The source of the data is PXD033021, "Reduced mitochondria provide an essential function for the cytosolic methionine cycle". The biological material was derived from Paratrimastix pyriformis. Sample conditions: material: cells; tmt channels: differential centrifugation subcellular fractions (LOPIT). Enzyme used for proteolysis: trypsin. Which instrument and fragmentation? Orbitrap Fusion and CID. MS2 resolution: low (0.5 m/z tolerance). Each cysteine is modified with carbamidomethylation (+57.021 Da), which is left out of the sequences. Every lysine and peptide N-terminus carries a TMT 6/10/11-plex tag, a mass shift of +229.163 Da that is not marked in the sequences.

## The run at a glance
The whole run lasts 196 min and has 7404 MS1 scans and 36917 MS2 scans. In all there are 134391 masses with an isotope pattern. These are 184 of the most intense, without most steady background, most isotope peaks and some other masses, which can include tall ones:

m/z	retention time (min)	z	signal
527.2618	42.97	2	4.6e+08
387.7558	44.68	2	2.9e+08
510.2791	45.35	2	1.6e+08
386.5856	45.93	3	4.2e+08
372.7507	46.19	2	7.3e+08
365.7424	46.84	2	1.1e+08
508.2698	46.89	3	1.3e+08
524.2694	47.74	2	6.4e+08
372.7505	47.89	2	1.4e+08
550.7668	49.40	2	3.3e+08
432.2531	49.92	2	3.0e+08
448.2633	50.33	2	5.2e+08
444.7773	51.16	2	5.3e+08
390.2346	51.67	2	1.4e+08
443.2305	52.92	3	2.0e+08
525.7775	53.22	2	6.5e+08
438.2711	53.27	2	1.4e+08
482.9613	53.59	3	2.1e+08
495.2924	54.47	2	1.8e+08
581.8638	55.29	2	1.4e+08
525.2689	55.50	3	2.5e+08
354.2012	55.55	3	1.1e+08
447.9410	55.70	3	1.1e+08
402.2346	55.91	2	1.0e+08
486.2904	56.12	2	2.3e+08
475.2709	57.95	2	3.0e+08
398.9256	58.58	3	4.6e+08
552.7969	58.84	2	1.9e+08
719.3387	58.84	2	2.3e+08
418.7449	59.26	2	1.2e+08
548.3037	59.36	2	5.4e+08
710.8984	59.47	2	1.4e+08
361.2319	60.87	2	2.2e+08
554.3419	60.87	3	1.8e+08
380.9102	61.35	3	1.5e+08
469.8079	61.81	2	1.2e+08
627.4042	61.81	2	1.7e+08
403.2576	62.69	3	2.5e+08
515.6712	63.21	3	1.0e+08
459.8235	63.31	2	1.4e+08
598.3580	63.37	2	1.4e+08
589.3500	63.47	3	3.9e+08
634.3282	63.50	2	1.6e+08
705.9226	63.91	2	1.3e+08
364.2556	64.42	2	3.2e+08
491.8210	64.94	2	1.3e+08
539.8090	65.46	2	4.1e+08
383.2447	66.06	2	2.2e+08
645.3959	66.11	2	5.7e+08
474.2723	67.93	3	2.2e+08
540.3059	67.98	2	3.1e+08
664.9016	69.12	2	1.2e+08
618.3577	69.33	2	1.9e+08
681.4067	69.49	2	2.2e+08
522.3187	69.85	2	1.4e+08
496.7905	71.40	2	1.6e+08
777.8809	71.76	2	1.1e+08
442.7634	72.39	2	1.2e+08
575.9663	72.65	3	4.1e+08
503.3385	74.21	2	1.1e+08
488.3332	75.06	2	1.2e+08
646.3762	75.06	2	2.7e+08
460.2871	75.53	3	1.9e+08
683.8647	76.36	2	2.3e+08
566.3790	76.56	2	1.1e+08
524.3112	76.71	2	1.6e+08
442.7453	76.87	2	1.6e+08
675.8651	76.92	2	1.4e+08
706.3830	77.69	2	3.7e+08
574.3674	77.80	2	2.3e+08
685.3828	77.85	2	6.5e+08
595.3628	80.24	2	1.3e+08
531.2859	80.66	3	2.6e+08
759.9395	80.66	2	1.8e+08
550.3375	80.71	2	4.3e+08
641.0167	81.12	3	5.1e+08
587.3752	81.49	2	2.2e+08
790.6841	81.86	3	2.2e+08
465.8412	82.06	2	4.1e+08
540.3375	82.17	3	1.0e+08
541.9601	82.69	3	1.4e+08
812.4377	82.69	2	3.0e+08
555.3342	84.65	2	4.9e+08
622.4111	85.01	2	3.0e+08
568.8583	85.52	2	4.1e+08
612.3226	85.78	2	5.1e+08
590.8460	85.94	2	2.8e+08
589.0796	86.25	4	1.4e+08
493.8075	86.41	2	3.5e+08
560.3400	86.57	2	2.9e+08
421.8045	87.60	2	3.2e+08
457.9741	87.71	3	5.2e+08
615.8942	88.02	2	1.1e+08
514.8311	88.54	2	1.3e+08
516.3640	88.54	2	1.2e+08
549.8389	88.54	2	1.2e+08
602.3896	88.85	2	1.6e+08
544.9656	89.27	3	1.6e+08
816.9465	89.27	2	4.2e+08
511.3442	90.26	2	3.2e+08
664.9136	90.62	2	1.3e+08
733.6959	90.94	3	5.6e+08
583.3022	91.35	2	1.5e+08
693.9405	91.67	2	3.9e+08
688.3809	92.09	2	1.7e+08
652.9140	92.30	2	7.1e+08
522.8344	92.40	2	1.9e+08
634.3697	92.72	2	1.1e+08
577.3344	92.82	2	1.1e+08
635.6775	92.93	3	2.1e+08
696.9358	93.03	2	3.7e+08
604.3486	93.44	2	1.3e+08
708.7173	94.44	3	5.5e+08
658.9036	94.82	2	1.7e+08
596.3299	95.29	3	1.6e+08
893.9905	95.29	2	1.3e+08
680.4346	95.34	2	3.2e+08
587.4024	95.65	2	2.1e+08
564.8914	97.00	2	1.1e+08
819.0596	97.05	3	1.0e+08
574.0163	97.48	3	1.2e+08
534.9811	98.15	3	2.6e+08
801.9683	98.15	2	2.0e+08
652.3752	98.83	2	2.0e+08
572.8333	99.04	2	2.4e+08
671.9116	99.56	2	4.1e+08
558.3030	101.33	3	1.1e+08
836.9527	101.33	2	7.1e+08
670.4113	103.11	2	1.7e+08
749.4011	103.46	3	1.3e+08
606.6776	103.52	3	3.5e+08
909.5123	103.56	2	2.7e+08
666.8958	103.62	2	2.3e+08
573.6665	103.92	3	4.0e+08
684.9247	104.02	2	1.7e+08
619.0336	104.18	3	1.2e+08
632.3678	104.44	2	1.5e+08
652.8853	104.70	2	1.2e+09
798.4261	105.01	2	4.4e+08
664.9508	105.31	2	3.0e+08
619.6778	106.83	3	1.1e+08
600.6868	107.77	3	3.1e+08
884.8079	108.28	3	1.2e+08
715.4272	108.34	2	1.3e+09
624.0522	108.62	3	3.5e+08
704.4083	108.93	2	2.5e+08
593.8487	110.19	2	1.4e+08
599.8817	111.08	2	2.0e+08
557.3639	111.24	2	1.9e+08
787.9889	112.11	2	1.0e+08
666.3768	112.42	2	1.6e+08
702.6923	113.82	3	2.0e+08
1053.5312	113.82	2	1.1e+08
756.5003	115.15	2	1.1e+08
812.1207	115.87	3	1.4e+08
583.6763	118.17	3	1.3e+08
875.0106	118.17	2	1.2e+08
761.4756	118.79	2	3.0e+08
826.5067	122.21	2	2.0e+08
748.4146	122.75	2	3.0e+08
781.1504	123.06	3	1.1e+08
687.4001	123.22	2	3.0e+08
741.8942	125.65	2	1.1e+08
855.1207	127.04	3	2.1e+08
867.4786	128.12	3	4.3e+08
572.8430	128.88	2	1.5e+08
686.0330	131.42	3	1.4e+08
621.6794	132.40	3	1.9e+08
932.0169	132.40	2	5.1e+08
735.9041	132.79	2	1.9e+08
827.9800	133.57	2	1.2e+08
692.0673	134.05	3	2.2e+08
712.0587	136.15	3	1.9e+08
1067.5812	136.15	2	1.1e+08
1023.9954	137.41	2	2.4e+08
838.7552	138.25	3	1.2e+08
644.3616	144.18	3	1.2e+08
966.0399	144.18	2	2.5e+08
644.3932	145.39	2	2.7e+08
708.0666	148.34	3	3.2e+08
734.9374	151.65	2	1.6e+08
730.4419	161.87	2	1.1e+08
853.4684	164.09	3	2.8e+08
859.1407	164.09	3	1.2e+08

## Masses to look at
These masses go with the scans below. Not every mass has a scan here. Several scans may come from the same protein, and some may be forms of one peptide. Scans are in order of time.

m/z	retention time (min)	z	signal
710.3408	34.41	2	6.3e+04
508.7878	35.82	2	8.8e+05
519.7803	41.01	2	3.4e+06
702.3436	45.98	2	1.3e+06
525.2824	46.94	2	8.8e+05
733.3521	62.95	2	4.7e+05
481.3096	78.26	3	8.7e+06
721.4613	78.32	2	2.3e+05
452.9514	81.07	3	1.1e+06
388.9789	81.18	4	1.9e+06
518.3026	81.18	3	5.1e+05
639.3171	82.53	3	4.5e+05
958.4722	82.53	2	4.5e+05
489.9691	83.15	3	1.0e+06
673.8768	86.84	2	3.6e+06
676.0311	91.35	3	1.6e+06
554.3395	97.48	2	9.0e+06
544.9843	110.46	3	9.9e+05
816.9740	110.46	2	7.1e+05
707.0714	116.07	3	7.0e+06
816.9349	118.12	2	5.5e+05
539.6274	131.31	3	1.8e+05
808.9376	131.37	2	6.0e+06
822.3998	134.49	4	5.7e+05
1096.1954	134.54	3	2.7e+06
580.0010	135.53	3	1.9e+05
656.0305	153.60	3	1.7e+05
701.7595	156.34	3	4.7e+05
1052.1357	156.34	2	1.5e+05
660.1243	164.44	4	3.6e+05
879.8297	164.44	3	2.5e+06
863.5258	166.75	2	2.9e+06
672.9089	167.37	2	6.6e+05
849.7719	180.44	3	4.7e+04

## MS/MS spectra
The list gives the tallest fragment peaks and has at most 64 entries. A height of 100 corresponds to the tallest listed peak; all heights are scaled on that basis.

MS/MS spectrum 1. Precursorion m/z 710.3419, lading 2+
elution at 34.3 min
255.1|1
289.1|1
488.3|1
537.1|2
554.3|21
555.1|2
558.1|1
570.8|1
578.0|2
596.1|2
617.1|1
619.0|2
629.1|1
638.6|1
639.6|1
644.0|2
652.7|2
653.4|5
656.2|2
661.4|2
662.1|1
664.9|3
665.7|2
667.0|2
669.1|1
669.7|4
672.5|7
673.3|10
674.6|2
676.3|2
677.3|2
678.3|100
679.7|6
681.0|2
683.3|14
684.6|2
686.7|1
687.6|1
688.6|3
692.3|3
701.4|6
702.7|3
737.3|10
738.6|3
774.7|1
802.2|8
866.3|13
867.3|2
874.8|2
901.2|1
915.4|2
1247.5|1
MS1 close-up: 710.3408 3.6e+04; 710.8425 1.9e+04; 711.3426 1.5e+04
Peak annotations:
| m/z | ion |
|---|---|
| 554.3 | y5+ |
| 683.3 | y6+ +E |
| 737.3 | b5+ |
| 866.3 | b6+ +E |
| 537.1 | y5-NH3+ |
| 701.4 | precursor-H2O++ |
| 867.3 | b6+ isotope |
Interpretation: SSAM(+15.99)DEPPANR, probability 0.90

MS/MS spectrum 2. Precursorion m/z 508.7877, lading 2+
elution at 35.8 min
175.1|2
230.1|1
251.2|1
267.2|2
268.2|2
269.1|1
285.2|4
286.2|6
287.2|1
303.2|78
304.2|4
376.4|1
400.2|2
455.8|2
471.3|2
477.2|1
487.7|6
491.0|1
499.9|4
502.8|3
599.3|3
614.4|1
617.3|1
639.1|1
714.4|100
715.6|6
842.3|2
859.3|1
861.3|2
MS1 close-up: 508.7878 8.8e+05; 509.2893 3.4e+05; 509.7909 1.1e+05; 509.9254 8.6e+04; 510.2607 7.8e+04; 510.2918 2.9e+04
Peak annotations:
| m/z | ion |
|---|---|
| 175.1 | y1+ +R |
| 303.2 | y2+ +Q |
| 400.2 | b2+ +GL |
| 471.3 | b3+ +A |
| 714.4 | b5+ +QD |
| 285.2 | y2-H2O+ |
| 286.2 | y2-NH3+ |
| 499.9 | precursor-H2O++ |
| 715.6 | b5+ isotope |
Interpretation: GLAQDQR, probability 0.90

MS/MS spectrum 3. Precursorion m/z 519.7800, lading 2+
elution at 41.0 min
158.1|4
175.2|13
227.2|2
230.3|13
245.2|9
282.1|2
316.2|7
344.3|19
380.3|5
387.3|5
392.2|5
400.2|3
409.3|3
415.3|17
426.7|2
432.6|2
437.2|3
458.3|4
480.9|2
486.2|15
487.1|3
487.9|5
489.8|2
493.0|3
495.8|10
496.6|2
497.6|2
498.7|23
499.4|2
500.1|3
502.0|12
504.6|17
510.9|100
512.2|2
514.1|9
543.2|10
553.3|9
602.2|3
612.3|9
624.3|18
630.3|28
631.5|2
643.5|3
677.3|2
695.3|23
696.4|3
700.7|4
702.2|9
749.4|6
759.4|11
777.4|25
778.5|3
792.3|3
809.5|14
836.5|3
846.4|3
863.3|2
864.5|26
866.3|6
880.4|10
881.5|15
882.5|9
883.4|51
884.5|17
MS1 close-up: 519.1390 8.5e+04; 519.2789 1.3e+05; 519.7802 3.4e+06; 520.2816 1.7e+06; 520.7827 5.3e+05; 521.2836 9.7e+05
Peak annotations:
| m/z | ion |
|---|---|
| 175.2 | y1+ +R |
| 409.3 | y3+ +FS |
| 553.3 | y5+ +GS |
| 624.3 | y6+ +A |
| 695.3 | y7+ +A |
| 344.3 | b1+ +N |
| 415.3 | b2+ +A |
| 486.2 | b3+ +A |
| 543.2 | b4+ +G |
| 630.3 | b5+ +S |
| 777.4 | b6+ +F |
| 864.5 | b7+ +S |
| 158.1 | y1-NH3+ |
| 245.2 | y2-NH3+ |
| 392.2 | y3-NH3+ |
| 677.3 | y7-H2O+ |
| 612.3 | b5-H2O+ |
| 759.4 | b6-H2O+ |
| 846.4 | b7-H2O+ |
| 316.2 | a1+ |
| 387.3 | a2+ |
| 458.3 | a3+ |
| 749.4 | a6+ |
| 836.5 | a7+ |
| 510.9 | precursor-H2O++ |
| 487.1 | b3+ isotope |
| 631.5 | b5+ isotope |
| 696.4 | y7+ isotope |
| 778.5 | b6+ isotope |
Interpretation: NAAGSFSR, probability 0.99

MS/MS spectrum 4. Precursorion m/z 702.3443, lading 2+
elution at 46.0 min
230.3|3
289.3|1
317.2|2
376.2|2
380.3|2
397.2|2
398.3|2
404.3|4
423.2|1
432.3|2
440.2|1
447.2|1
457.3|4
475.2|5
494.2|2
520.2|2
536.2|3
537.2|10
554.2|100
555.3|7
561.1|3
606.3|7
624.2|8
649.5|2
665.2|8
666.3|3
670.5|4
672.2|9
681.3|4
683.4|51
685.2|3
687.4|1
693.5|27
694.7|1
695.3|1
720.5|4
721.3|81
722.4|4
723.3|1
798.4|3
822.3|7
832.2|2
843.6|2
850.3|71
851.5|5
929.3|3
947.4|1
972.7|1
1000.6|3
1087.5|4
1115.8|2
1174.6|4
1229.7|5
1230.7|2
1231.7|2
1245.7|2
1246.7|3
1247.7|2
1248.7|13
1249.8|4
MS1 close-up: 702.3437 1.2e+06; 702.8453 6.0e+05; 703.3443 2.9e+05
Against scan 1, this peptide measures about 16.00 Da lighter. Recurring here: scan 1's y5+ and y6+. Shifted by that mass: that scan's b5+ to 721.3, b6+ to 850.3.
Peak annotations:
| m/z | ion |
|---|---|
| 554.2 | y5+ |
| 683.4 | y6+ +E |
| 798.4 | y7+ +D |
| 317.2 | b1+ +S |
| 404.3 | b2+ +S |
| 475.2 | b3+ +A |
| 606.3 | b4+ +M |
| 721.3 | b5+ +D |
| 850.3 | b6+ +E |
| 947.4 | b7+ +P |
| 536.2 | y5-H2O+ |
| 537.2 | y5-NH3+ |
| 376.2 | a2+ |
| 822.3 | a6+ |
| 693.5 | precursor-H2O++ |
| 555.3 | y5+ isotope |
| 722.4 | b5+ isotope |
| 851.5 | b6+ isotope |
Interpretation: SSAMDEPPANR, probability 0.99

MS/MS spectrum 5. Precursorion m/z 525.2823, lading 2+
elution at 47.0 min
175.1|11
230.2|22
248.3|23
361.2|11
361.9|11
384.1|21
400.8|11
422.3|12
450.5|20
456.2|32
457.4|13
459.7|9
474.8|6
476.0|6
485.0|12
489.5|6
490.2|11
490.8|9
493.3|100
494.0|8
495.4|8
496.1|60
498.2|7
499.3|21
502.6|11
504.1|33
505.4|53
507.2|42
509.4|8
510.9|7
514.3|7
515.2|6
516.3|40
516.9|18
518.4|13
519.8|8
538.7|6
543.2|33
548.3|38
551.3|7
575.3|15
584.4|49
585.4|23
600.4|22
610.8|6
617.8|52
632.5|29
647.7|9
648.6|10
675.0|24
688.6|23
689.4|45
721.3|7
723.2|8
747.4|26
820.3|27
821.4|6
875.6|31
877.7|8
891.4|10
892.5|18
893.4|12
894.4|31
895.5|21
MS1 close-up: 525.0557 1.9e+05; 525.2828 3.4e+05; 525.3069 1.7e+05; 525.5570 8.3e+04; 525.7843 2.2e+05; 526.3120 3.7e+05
Peak annotations: none made
Interpretation: unknown

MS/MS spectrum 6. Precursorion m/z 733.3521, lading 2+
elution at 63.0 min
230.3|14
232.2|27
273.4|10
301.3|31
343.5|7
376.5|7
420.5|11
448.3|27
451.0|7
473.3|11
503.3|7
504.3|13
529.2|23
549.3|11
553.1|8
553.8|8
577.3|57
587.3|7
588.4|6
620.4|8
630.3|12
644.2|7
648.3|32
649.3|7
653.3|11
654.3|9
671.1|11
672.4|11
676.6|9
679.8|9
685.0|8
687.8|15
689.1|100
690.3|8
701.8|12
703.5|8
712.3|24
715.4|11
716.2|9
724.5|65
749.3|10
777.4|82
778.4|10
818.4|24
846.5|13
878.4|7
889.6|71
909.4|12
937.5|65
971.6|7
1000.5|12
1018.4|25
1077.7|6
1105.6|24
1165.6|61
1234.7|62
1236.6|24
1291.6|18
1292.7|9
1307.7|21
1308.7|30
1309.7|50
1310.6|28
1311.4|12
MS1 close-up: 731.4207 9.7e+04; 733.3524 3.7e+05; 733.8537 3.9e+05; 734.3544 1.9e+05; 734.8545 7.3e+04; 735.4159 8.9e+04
Peak annotations:
| m/z | ion |
|---|---|
| 232.2 | y2+ +GR |
| 529.2 | y5+ +PAE |
| 689.1 | y6+ +C |
| 818.4 | y7+ +E |
| 889.6 | y8+ +A |
| 1018.4 | y9+ +E |
| 1165.6 | y10+ +F |
| 301.3 | b1+ +A |
| 448.3 | b2+ +F |
| 577.3 | b3+ +E |
| 648.3 | b4+ +A |
| 777.4 | b5+ +E |
| 937.5 | b6+ +C |
| 1105.6 | b8+ +PA |
| 1234.7 | b9+ +E |
| 1291.6 | b10+ +G |
| 1000.5 | y9-H2O+ |
| 630.3 | b4-H2O+ |
| 273.4 | a1+ |
| 420.5 | a2+ |
| 549.3 | a3+ |
| 620.4 | a4+ |
| 909.4 | a6+ |
| 724.5 | precursor-H2O++ |
| 649.3 | b4+ isotope |
| 778.4 | b5+ isotope |
| 1292.7 | b10+ isotope |
Interpretation: AFEAECPAEGR, probability 0.99

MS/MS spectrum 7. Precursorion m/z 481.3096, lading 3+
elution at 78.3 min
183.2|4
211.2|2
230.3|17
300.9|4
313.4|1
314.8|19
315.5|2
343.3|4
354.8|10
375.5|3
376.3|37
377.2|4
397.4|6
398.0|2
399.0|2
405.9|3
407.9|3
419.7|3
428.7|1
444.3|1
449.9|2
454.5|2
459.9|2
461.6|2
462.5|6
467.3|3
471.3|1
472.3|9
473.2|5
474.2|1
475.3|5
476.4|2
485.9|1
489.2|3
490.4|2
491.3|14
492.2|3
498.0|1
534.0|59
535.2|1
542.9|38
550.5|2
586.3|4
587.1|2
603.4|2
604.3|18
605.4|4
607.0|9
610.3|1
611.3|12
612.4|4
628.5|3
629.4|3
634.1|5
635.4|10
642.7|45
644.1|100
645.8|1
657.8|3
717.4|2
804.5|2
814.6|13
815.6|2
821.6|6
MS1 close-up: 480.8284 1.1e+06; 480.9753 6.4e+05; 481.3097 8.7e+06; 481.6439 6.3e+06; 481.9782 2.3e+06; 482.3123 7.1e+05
Peak annotations:
| m/z | ion |
|---|---|
| 376.3 | y1+ +K |
| 491.3 | y2+ +D |
| 604.3 | y3+ +L |
| 814.6 | y5+ +PI |
| 407.9 | y5++ |
| 550.5 | y7++ +ER |
| 343.3 | b1+ +L |
| 472.3 | b2+ +E |
| 628.5 | b3+ +R |
| 314.8 | b3++ |
| 419.7 | b5++ +PI |
| 534.0 | b7++ +LD |
| 611.3 | b3-NH3+ |
| 377.2 | y1+ isotope |
| 492.2 | y2+ isotope |
| 605.4 | y3+ isotope |
| 612.4 | b3-NH3+ isotope |
| 815.6 | y5+ isotope |
Interpretation: LERPILDK, probability 0.98

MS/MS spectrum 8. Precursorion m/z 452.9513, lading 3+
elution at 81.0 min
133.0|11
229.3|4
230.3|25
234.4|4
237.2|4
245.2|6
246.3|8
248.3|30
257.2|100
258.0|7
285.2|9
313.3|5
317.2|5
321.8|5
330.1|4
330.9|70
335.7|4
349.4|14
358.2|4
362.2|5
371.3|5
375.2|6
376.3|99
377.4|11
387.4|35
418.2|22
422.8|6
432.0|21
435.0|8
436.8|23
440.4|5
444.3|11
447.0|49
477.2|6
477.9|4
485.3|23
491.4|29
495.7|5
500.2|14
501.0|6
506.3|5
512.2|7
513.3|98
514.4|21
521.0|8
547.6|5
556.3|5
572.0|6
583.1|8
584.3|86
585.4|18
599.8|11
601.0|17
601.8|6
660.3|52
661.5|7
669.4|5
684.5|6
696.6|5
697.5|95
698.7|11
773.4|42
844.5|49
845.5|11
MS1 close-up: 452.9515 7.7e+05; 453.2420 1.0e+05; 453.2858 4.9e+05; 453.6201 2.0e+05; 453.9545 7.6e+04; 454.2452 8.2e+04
Peak annotations:
| m/z | ion |
|---|---|
| 376.3 | y1+ +K |
| 513.3 | y2+ +H |
| 257.2 | y2++ |
| 660.3 | y3+ +F |
| 330.9 | y3++ |
| 773.4 | y4+ +L |
| 387.4 | y4++ |
| 436.8 | y5++ +V |
| 521.0 | y7++ +PA |
| 317.2 | b1+ +S |
| 485.3 | b3+ +PA |
| 584.3 | b4+ +V |
| 697.5 | b5+ +L |
| 349.4 | b5++ |
| 844.5 | b6+ +F |
| 422.8 | b6++ |
| 491.4 | b7++ +H |
| 358.2 | y1-H2O+ |
| 447.0 | precursor-H2O+++ |
| 377.4 | y1+ isotope |
| 514.4 | y2+ isotope |
| 585.4 | b4+ isotope |
| 661.5 | y3+ isotope |
| 698.7 | b5+ isotope |
| 845.5 | b6+ isotope |
Interpretation: SPAVLFHK, probability 0.99

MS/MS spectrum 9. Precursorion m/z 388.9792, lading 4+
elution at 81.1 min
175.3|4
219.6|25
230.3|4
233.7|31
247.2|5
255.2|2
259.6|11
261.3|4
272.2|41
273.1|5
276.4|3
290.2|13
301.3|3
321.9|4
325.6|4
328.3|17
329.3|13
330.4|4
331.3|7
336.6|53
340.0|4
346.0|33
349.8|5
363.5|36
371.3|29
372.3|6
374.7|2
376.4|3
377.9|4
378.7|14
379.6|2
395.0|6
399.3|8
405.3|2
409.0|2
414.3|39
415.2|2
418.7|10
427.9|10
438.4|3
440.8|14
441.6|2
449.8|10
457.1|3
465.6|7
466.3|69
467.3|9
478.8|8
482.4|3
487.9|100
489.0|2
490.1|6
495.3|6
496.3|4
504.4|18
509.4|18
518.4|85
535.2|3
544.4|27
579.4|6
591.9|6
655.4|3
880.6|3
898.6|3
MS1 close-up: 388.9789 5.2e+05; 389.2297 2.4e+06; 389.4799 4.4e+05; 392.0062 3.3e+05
Peak annotations:
| m/z | ion |
|---|---|
| 175.3 | y1+ +R |
| 272.2 | y2+ +P |
| 371.3 | y3+ +V |
| 259.6 | y4++ +F |
| 655.4 | y5+ +H |
| 328.3 | y5++ |
| 378.7 | y6++ +T |
| 414.3 | y7++ +A |
| 487.9 | y8++ +F |
| 544.4 | y9++ +L |
| 363.5 | y9+++ |
| 466.3 | b2+ +VH |
| 233.7 | b2++ |
| 579.4 | b3+ +L |
| 290.2 | b3++ |
| 399.3 | b5++ +FA |
| 898.6 | b6+ +T |
| 449.8 | b6++ |
| 346.0 | b7+++ +H |
| 591.9 | b8++ +F |
| 427.9 | b9+++ +V |
| 255.2 | y2-NH3+ |
| 478.8 | y8-H2O++ |
| 440.8 | b6-H2O++ |
| 509.4 | b7-H2O++ |
| 301.3 | a1+ |
| 438.4 | a2+ |
| 518.4 | y4+ or b7++ |
| 372.3 | y3+ isotope |
| 467.3 | b2+ isotope |
Interpretation: VHLFATHFVPR, probability 0.99

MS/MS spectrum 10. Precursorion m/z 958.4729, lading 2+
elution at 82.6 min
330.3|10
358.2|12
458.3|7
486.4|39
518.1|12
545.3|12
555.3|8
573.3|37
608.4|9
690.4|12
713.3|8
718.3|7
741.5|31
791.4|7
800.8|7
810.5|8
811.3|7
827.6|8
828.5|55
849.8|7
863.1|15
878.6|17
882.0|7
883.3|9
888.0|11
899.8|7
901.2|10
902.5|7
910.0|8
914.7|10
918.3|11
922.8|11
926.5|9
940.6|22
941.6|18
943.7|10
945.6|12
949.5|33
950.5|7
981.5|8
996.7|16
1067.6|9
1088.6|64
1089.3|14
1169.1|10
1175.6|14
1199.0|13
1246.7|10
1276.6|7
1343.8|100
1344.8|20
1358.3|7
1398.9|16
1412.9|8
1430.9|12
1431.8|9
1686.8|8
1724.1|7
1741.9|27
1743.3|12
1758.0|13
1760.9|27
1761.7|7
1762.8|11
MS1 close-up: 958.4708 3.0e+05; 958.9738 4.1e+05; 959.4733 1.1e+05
Peak annotations:
| m/z | ion |
|---|---|
| 518.1 | y4+ |
| 718.3 | y6+ +AE |
| 1088.6 | y10+ |
| 1175.6 | y11+ +S |
| 1246.7 | y12+ +A |
| 1343.8 | y13+ +P |
| 1430.9 | y14+ +S |
| 358.2 | b2+ +GA |
| 486.4 | b3+ +Q |
| 573.3 | b4+ +S |
| 741.5 | b6+ +PA |
| 828.5 | b7+ +S |
| 996.7 | b9+ +PA |
| 1067.6 | b10+ +A |
| 1398.9 | b13+ +MAE |
| 1741.9 | b16+ +EVD |
| 902.5 | y8-H2O+ |
| 555.3 | b4-H2O+ |
| 810.5 | b7-H2O+ |
| 1724.1 | b16-H2O+ |
| 330.3 | a2+ |
| 458.3 | a3+ |
| 949.5 | precursor-H2O++ |
| 1344.8 | y13+ isotope |
| 1431.8 | y14+ isotope |
Interpretation: GAQSPASPAAMAEEVDR, probability 0.99

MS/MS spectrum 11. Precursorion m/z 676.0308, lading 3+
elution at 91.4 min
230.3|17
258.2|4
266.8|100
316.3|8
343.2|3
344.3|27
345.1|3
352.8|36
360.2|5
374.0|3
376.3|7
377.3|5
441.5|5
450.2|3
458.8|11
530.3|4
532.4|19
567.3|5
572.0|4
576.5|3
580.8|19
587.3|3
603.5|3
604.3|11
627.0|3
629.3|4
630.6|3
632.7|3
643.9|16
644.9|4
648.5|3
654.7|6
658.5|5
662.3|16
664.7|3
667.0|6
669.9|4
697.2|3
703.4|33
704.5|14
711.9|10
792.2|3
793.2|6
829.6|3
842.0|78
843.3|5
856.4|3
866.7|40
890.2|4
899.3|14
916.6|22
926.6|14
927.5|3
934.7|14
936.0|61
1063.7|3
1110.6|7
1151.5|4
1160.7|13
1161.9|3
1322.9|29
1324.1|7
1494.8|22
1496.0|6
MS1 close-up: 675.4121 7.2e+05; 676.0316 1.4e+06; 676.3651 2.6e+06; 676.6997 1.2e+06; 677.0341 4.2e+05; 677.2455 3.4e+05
Peak annotations:
| m/z | ion |
|---|---|
| 532.4 | y2+ +KR |
| 266.8 | y2++ |
| 704.5 | y4+ +GD |
| 352.8 | y4++ |
| 916.6 | y6+ +PD |
| 458.8 | y6++ |
| 1063.7 | y7+ +F |
| 1160.7 | y8+ +P |
| 580.8 | y8++ |
| 711.9 | y10++ +VY |
| 842.0 | y12++ +PY |
| 344.3 | b1+ +N |
| 604.3 | b3+ +PY |
| 703.4 | b4+ +V |
| 1110.6 | b7+ +YPF |
| 1322.9 | b9+ +PD |
| 1494.8 | b11+ +GD |
| 926.6 | b12++ +K |
| 572.0 | y8-H2O++ |
| 587.3 | b3-NH3+ |
| 316.3 | a1+ |
| 576.5 | a3+ |
| 662.3 | y9++ or b9++ |
| 1496.0 | b11+ isotope |
Interpretation: NPYVYPFPDGDKR, probability 0.99

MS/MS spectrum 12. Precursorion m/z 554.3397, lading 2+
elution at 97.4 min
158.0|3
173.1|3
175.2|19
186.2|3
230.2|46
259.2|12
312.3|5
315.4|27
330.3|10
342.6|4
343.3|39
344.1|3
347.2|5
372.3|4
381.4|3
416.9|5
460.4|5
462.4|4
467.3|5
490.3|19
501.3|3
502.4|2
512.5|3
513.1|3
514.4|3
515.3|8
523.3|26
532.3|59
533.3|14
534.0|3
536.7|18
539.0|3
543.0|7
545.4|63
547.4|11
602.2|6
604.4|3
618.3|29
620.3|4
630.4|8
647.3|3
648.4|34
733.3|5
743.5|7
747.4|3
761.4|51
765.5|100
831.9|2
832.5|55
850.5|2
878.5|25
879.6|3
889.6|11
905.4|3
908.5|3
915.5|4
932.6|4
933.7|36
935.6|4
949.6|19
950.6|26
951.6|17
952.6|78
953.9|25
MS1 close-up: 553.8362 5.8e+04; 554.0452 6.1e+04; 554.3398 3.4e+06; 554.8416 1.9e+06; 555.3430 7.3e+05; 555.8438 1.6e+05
Peak annotations:
| m/z | ion |
|---|---|
| 175.2 | y1+ +R |
| 347.2 | y3+ +AT |
| 460.4 | y4+ +L |
| 618.3 | y6+ +GT |
| 765.5 | y7+ +F |
| 343.3 | b1+ +L |
| 490.3 | b2+ +F |
| 547.4 | b3+ +G |
| 648.4 | b4+ +T |
| 761.4 | b5+ +L |
| 832.5 | b6+ +A |
| 933.7 | b7+ +T |
| 259.2 | y2-NH3+ |
| 330.3 | y3-NH3+ |
| 747.4 | y7-H2O+ |
| 630.4 | b4-H2O+ |
| 743.5 | b5-H2O+ |
| 315.4 | a1+ |
| 462.4 | a2+ |
| 545.4 | precursor-H2O++ |
Interpretation: LFGTLATR, probability 0.99

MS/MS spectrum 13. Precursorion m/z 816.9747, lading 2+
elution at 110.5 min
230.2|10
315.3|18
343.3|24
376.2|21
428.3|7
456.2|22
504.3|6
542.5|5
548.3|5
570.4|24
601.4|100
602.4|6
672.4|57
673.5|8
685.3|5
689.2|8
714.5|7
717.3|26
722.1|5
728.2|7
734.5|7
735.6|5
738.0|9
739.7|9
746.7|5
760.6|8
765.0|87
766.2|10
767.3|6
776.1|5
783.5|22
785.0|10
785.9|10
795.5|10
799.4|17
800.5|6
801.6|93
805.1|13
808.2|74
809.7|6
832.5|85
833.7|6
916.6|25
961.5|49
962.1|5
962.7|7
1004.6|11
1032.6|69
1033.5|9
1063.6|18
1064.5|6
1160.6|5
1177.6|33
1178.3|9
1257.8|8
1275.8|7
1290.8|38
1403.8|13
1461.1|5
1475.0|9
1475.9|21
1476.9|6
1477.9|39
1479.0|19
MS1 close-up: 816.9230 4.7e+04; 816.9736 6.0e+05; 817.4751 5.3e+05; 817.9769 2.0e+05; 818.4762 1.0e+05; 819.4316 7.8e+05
Peak annotations:
| m/z | ion |
|---|---|
| 376.2 | y1+ +K |
| 504.3 | y2+ +Q |
| 601.4 | y3+ +P |
| 672.4 | y4+ +A |
| 801.6 | y5+ +E |
| 916.6 | y6+ +D |
| 1063.6 | y7+ +F |
| 1177.6 | y8+ +N |
| 1290.8 | y9+ +L |
| 343.3 | b1+ +L |
| 456.2 | b2+ +L |
| 570.4 | b3+ +N |
| 717.3 | b4+ +F |
| 832.5 | b5+ +D |
| 961.5 | b6+ +E |
| 1032.6 | b7+ +A |
| 1257.8 | b9+ +PQ |
| 783.5 | y5-H2O+ |
| 1160.6 | y8-NH3+ |
| 315.3 | a1+ |
| 428.3 | a2+ |
| 542.5 | a3+ |
| 1004.6 | a7+ |
| 808.2 | precursor-H2O++ |
| 602.4 | y3+ isotope |
| 673.5 | y4+ isotope |
| 1033.5 | b7+ isotope |
| 1064.5 | y7+ isotope |
Interpretation: LLNFDEAPQK, probability 0.99

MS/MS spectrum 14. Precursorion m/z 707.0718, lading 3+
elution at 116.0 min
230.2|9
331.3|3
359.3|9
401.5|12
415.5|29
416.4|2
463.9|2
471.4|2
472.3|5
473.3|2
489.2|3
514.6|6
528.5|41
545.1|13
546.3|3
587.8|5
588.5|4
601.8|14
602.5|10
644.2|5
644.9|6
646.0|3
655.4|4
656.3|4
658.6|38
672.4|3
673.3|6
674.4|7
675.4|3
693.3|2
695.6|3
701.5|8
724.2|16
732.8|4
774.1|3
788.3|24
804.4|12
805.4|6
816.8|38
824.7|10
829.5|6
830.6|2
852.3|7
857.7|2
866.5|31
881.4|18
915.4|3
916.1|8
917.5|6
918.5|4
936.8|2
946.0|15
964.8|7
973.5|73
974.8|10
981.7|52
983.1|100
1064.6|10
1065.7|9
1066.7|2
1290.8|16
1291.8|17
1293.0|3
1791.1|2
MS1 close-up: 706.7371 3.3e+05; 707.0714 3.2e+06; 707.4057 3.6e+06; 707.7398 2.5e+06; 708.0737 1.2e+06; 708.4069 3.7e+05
Peak annotations:
| m/z | ion |
|---|---|
| 673.3 | y6+ |
| 804.4 | y7+ +M |
| 917.5 | y8+ +L |
| 1064.6 | y9+ +F |
| 1290.8 | y11+ +PE |
| 824.7 | y12++ +K |
| 881.4 | y13++ +L |
| 587.8 | y13+++ |
| 359.3 | b1+ +E |
| 472.3 | b2+ +L |
| 829.5 | b3+ +K |
| 415.5 | b3++ |
| 528.5 | b5++ +PE |
| 601.8 | b6++ +F |
| 658.6 | b7++ +L |
| 724.2 | b8++ +M |
| 788.3 | b9++ +Q |
| 816.8 | b10++ +G |
| 866.5 | b11++ +V |
| 973.5 | b13++ +VD |
| 471.4 | y4-NH3+ |
| 655.4 | y6-H2O+ |
| 656.3 | y6-NH3+ |
| 588.5 | y10-H2O++ |
| 331.3 | a1+ |
| 701.5 | precursor-H2O+++ |
| 805.4 | y7+ isotope |
| 830.6 | b3+ isotope |
| 918.5 | y8+ isotope |
| 1065.7 | y9+ isotope |
Interpretation: ELKPEFLMQGVVDR, probability 0.99

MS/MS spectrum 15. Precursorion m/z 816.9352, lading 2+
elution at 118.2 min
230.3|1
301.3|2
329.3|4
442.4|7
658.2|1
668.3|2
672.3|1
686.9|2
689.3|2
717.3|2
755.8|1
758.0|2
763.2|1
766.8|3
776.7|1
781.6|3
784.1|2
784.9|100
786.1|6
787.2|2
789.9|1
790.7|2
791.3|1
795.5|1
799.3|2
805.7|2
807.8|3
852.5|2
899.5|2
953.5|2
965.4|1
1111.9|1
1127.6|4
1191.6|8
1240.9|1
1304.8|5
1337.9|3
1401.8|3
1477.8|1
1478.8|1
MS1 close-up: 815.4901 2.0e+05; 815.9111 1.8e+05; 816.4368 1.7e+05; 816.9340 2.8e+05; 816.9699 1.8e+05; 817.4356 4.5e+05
Peak annotations:
| m/z | ion |
|---|---|
| 1191.6 | y10+ |
| 1304.8 | y11+ +L |
| 329.3 | b1+ +V |
| 442.4 | b2+ +L |
| 1401.8 | b10+ |
| 301.3 | a1+ |
| 807.8 | precursor-H2O++ |
Interpretation: VLPEATLWM(+15.99)DGR, probability 0.85 / other, probability 0.15

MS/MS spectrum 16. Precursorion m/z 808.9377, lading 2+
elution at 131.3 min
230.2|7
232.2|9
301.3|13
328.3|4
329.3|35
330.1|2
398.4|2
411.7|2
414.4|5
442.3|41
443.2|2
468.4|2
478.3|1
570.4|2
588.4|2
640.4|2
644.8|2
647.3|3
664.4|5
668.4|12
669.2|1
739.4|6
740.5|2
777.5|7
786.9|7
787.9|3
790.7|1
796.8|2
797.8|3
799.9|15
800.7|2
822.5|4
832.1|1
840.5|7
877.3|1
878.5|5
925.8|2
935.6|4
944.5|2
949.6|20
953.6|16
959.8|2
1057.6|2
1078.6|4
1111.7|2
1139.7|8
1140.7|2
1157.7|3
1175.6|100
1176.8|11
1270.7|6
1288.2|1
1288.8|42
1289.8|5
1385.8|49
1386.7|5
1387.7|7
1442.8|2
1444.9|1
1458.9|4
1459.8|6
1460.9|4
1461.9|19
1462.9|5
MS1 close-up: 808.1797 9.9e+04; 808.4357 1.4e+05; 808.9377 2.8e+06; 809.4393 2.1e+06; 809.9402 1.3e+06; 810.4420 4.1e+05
Against scan 15, this peptide measures about 16.00 Da lighter. Recurring here: that scan's b1+ and b2+. Shifted by that mass: that scan's b10+ to 1385.8, y10+ to 1175.6, y11+ to 1288.8.
Peak annotations:
| m/z | ion |
|---|---|
| 232.2 | y2+ +GR |
| 478.3 | y4+ +MD |
| 664.4 | y5+ +W |
| 777.5 | y6+ +L |
| 878.5 | y7+ +T |
| 949.6 | y8+ +A |
| 1078.6 | y9+ +E |
| 1175.6 | y10+ +P |
| 1288.8 | y11+ +L |
| 329.3 | b1+ +V |
| 442.3 | b2+ +L |
| 668.4 | b4+ +PE |
| 739.4 | b5+ +A |
| 840.5 | b6+ +T |
| 953.6 | b7+ +L |
| 1139.7 | b8+ +W |
| 1385.8 | b10+ +MD |
| 1442.8 | b11+ +G |
| 647.3 | y5-NH3+ |
| 1157.7 | y10-H2O+ |
| 822.5 | b6-H2O+ |
| 935.6 | b7-H2O+ |
| 301.3 | a1+ |
| 414.4 | a2+ |
| 640.4 | a4+ |
| 799.9 | precursor-H2O++ |
| 443.2 | b2+ isotope |
| 669.2 | b4+ isotope |
| 740.5 | b5+ isotope |
| 1140.7 | b8+ isotope |
| 1176.8 | y10+ isotope |
| 1289.8 | y11+ isotope |
| 1386.7 | b10+ isotope |
Interpretation: VLPEATLWMDGR, probability 0.99

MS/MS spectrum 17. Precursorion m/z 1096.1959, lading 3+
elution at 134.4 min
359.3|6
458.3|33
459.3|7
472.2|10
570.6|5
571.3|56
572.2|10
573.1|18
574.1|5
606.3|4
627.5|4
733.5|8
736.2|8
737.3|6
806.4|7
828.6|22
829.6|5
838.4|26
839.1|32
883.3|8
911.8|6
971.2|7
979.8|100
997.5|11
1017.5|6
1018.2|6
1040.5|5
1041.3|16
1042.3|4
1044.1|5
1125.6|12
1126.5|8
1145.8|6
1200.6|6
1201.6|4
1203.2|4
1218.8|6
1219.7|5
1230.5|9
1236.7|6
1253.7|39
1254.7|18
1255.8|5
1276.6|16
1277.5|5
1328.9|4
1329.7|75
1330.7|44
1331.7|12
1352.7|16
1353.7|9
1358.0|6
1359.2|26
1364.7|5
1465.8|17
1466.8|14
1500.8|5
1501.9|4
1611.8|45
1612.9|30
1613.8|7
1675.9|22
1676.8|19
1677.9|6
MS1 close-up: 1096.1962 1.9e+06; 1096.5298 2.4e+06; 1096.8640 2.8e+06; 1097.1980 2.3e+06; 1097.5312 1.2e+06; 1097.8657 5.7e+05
Peak annotations:
| m/z | ion |
|---|---|
| 458.3 | y4+ |
| 573.1 | y5+ +D |
| 736.2 | y6+ +Y |
| 883.3 | y7+ +F |
| 997.5 | y8+ +N |
| 1125.6 | y9+ +Q |
| 1253.7 | y10+ +Q |
| 627.5 | y10++ |
| 1352.7 | y11+ +V |
| 1465.8 | y12+ +L |
| 733.5 | y12++ |
| 1675.9 | y14+ +PI |
| 838.4 | y14++ |
| 979.8 | y17++ +PGQ |
| 1044.1 | y18++ +E |
| 1230.5 | y21++ +PDC |
| 359.3 | b1+ +E |
| 571.3 | b3+ +IV |
| 828.6 | b5+ +PC |
| 1040.5 | b7+ +PD |
| 1200.6 | b8+ +C |
| 1329.7 | b9+ +E |
| 1611.8 | b12+ +PGQ |
| 1017.5 | b16++ |
| 1145.8 | b18++ +QQ |
| 1276.6 | b20++ +NF |
| 1236.7 | y10-NH3+ |
| 459.3 | y4+ isotope |
| 572.2 | b3+ isotope |
| 574.1 | y5+ isotope |
| 829.6 | b5+ isotope |
| 1126.5 | y9+ isotope |
| 1201.6 | b8+ isotope |
| 1254.7 | y10+ isotope |
| 1330.7 | b9+ isotope |
| 1353.7 | y11+ isotope |
| 1466.8 | y12+ isotope |
| 1612.9 | b12+ isotope |
| 1676.8 | y14+ isotope |
Interpretation: EIVPCPDCEPGQPILVQQNFYDPADR, probability 0.99

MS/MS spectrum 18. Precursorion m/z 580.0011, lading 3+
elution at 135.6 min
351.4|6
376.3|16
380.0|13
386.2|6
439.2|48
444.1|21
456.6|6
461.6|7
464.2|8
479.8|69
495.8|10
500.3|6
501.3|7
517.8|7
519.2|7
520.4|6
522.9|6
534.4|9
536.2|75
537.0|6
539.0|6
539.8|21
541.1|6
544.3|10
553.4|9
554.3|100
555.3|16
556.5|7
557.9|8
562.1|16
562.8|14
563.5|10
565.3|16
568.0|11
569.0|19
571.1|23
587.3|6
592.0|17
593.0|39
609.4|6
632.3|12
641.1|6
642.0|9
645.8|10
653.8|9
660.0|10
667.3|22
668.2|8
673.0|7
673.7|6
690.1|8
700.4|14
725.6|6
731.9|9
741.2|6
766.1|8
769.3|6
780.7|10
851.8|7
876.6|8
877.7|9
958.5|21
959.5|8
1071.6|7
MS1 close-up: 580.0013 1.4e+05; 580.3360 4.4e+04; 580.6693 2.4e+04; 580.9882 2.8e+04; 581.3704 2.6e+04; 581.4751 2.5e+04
Peak annotations:
| m/z | ion |
|---|---|
| 386.2 | y3+ +NPR |
| 554.3 | y5+ +PA |
| 667.3 | y6+ +L |
| 958.5 | b7+ |
| 479.8 | b7++ |
| 1071.6 | b8+ +L |
| 593.0 | b9++ +L |
| 439.2 | y4-H2O+ |
| 632.3 | b10-H2O++ |
| 536.2 | b8++ or y5-H2O+ |
| 555.3 | y5+ isotope |
| 668.2 | y6+ isotope |
| 959.5 | b7+ isotope |
Interpretation: VVGCLEALLPANPR, probability 0.90

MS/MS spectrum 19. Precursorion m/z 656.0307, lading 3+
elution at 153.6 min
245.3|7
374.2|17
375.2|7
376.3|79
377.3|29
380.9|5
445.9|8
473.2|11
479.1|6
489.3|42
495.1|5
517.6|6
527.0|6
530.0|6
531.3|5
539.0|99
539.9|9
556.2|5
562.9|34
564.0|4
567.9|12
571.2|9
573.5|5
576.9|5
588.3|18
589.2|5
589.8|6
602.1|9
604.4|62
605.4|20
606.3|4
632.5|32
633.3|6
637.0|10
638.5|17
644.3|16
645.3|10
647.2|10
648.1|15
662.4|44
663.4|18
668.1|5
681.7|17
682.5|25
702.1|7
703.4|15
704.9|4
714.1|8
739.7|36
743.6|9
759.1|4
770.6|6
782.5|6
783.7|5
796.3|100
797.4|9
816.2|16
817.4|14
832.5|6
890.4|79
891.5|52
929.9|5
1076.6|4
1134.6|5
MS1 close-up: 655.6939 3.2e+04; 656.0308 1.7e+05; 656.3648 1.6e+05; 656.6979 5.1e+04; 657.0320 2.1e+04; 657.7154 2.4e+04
Peak annotations: none made
Interpretation: none found

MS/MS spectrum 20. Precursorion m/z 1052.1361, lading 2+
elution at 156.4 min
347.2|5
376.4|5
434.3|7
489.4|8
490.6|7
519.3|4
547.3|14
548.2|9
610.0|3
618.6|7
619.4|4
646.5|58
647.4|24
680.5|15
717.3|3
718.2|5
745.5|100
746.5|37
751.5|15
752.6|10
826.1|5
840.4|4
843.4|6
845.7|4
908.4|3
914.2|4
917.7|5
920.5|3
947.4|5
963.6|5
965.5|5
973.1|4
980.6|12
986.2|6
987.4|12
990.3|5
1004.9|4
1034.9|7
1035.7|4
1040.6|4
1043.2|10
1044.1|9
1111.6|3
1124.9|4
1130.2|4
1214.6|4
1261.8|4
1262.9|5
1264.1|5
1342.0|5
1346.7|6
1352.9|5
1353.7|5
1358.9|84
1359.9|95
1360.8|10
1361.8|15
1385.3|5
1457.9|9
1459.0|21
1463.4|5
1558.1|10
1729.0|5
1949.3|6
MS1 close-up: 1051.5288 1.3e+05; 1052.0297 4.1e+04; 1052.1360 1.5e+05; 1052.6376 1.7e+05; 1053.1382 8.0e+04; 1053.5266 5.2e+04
Peak annotations:
| m/z | ion |
|---|---|
| 376.4 | y1+ +K |
| 489.4 | y2+ +L |
| 751.5 | y4+ +YV |
| 980.6 | y7+ +GGD |
| 1261.8 | y10+ +PLA |
| 1358.9 | y11+ +P |
| 1457.9 | y12+ +V |
| 434.3 | b2+ +GF |
| 547.3 | b3+ +L |
| 646.5 | b4+ +V |
| 745.5 | b5+ +V |
| 1352.9 | b12+ |
| 963.6 | y7-NH3+ |
| 519.3 | a3+ |
| 1043.2 | precursor-H2O++ |
| 647.4 | b4+ isotope |
| 746.5 | b5+ isotope |
Interpretation: GFLVVPPLAGGDYVLK, probability 0.99

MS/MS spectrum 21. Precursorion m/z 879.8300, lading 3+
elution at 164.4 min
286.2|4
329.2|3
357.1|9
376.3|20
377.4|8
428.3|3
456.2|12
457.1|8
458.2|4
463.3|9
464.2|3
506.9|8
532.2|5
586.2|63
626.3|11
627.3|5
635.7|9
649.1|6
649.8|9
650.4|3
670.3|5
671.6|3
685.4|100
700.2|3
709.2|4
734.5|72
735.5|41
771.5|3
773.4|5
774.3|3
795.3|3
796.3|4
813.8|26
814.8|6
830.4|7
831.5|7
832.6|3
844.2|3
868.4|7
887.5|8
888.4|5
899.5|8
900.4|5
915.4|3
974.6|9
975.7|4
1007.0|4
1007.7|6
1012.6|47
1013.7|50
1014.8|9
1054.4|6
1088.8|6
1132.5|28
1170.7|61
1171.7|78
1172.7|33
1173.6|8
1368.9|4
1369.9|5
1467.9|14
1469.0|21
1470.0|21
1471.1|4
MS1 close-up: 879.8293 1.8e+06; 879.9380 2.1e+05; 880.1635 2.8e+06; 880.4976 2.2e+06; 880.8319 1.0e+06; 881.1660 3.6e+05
Peak annotations:
| m/z | ion |
|---|---|
| 376.3 | y1+ +K |
| 463.3 | y2+ +S |
| 773.4 | y4+ +FY |
| 830.4 | y5+ +G |
| 887.5 | y6+ +G |
| 974.6 | y7+ +S |
| 1170.7 | y9+ +PV |
| 586.2 | y9++ |
| 635.7 | y10++ +V |
| 813.8 | y14++ |
| 771.5 | b5+ |
| 899.5 | b6+ +Q |
| 1012.6 | b7+ +I |
| 506.9 | b7++ |
| 649.8 | b10++ +PMG |
| 1368.9 | b11+ +A |
| 685.4 | b11++ |
| 1467.9 | b12+ +V |
| 734.5 | b12++ |
| 626.3 | y3+ or y10-H2O++ |
| 464.2 | y2+ isotope |
| 774.3 | y4+ isotope |
| 888.4 | y6+ isotope |
| 900.4 | b6+ isotope |
| 975.7 | y7+ isotope |
Interpretation: LDVLTQIPMGAVPVSGGFYSK, probability 0.99

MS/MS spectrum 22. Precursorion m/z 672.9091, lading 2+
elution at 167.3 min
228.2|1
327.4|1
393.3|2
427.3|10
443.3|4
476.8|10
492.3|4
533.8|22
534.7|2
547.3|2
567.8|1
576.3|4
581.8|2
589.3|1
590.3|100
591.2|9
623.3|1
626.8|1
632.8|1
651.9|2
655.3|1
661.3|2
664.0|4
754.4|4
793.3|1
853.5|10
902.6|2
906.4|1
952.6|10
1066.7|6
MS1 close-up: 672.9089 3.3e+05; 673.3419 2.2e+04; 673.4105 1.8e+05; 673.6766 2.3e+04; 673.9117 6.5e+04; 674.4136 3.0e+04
Peak annotations:
| m/z | ion |
|---|---|
| 393.3 | y3+ +NIF |
| 492.3 | y4+ +V |
| 443.3 | b2+ +NV |
| 754.4 | b5+ +PTL |
| 853.5 | b6+ +V |
| 952.6 | b7+ +V |
| 1066.7 | b8+ +N |
| 664.0 | precursor-H2O++ |
Interpretation: NVPTLVVNIF, probability 0.99

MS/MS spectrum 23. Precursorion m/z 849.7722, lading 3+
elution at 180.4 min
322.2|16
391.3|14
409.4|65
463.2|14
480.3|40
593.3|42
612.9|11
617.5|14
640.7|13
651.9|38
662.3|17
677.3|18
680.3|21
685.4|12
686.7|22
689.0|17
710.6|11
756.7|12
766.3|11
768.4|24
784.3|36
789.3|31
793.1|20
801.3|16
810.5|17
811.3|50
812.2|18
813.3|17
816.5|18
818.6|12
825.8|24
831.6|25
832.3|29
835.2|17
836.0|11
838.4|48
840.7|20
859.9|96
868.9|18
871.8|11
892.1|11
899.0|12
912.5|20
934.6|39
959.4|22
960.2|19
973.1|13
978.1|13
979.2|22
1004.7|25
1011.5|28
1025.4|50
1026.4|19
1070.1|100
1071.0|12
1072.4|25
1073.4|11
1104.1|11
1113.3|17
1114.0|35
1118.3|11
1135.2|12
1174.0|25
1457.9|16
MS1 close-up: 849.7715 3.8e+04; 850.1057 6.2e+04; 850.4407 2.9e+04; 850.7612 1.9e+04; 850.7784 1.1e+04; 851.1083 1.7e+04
Peak annotations:
| m/z | ion |
|---|---|
| 322.2 | y2+ +FR |
| 409.4 | y3+ +S |
| 480.3 | y4+ +A |
| 593.3 | y5+ +L |
| 680.3 | y6+ +S |
| 811.3 | y7+ +M |
| 1011.5 | y9+ +TV |
| 789.3 | b6+ |
| 959.4 | b8+ +GI |
| 1072.4 | b9+ +L |
| 868.9 | b15++ |
| 934.6 | b16++ +M |
| 978.1 | b17++ +S |
| 1070.1 | b19++ +LA |
| 1114.0 | b20++ +S |
| 463.2 | y4-NH3+ |
| 662.3 | y6-H2O+ |
| 651.9 | b11-H2O++ |
| 810.5 | b14-H2O++ |
| 859.9 | b15-H2O++ |
| 1025.4 | b18-H2O++ |
| 812.2 | y7+ isotope |
| 1073.4 | b9+ isotope |
Interpretation: SGDQATGILTFSETVMSLASFR, probability 0.99

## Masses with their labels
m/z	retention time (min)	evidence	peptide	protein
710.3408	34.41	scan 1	SSAM(+15.99)DEPPANR	Actin-binding protein F (A0ABQ8UXR4)
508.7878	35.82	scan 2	GLAQDQR	Actin-binding protein F (A0ABQ8UXR4)
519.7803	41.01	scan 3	NAAGSFSR	Actin-binding protein F (A0ABQ8UXR4)
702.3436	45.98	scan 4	SSAMDEPPANR	Actin-binding protein F (A0ABQ8UXR4)
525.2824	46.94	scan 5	not assigned	-
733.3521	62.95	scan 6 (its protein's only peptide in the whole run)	AFEAECPAEGR	Uncharacterized protein (A0ABQ8UEH4) (rests on one peptide)
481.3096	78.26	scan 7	LERPILDK	Actin-binding protein F (A0ABQ8UXR4)
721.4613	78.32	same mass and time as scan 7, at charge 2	LERPILDK	Actin-binding protein F (A0ABQ8UXR4)
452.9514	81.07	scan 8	SPAVLFHK	Actin-binding protein F (A0ABQ8UXR4)
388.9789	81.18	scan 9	VHLFATHFVPR	Actin-binding protein F (A0ABQ8UXR4)
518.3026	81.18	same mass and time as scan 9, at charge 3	VHLFATHFVPR	Actin-binding protein F (A0ABQ8UXR4)
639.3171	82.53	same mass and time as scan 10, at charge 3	GAQSPASPAAMAEEVDR	Actin-binding protein F (A0ABQ8UXR4)
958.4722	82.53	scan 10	GAQSPASPAAMAEEVDR	Actin-binding protein F (A0ABQ8UXR4)
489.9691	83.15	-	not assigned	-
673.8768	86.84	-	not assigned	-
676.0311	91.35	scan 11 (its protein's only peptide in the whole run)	NPYVYPFPDGDKR	DUF7886 domain-containing protein (A0ABQ8URA0) (rests on one peptide)
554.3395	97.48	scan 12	LFGTLATR	Actin-binding protein F (A0ABQ8UXR4)
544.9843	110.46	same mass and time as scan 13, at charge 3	LLNFDEAPQK	Actin-binding protein F (A0ABQ8UXR4)
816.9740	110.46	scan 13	LLNFDEAPQK	Actin-binding protein F (A0ABQ8UXR4)
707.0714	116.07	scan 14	ELKPEFLMQGVVDR	Actin-binding protein F (A0ABQ8UXR4)
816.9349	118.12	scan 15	VLPEATLWM(+15.99)DGR	Actin-binding protein F (A0ABQ8UXR4)
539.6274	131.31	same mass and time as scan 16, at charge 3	VLPEATLWMDGR	Actin-binding protein F (A0ABQ8UXR4)
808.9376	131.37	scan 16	VLPEATLWMDGR	Actin-binding protein F (A0ABQ8UXR4)
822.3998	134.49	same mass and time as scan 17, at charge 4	EIVPCPDCEPGQPILVQQNFYDPADR	Actin-binding protein F (A0ABQ8UXR4)
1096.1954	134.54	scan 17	EIVPCPDCEPGQPILVQQNFYDPADR	Actin-binding protein F (A0ABQ8UXR4)
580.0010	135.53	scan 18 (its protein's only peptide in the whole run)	VVGCLEALLPANPR	Non-specific serine/threonine protein kinase (A0ABQ8U5P7) (rests on one peptide)
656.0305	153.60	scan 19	not assigned	-
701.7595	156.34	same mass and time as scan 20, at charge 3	GFLVVPPLAGGDYVLK	Actin-binding protein F (A0ABQ8UXR4)
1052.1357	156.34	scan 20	GFLVVPPLAGGDYVLK	Actin-binding protein F (A0ABQ8UXR4)
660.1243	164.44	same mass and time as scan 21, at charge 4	LDVLTQIPMGAVPVSGGFYSK	Actin-binding protein F (A0ABQ8UXR4)
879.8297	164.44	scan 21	LDVLTQIPMGAVPVSGGFYSK	Actin-binding protein F (A0ABQ8UXR4)
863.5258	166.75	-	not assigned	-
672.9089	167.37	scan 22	NVPTLVVNIF	Actin-binding protein F (A0ABQ8UXR4)
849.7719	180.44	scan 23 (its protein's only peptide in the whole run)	SGDQATGILTFSETVMSLASFR	Light-harvesting LHII (A0ABQ8UCE8) (rests on one peptide)

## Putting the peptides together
- Scans 1, 2, 3, 4, 7, 8, 9, 10, 12, 13, 14, 15, 16, 17, 20, 21 and 22: 15 peptides of Actin-binding protein F (PAPYR_115, A0ABQ8UXR4). These scans cover residues 99-108, 152-165, 454-463, 563-574, 965-972, 983-998, 1066-1076, 1176-1182, 1493-1503, 1705-1738, 1780-1800, 2067-2074, 2175-2191 and 2295-2302 of its 2416 residues.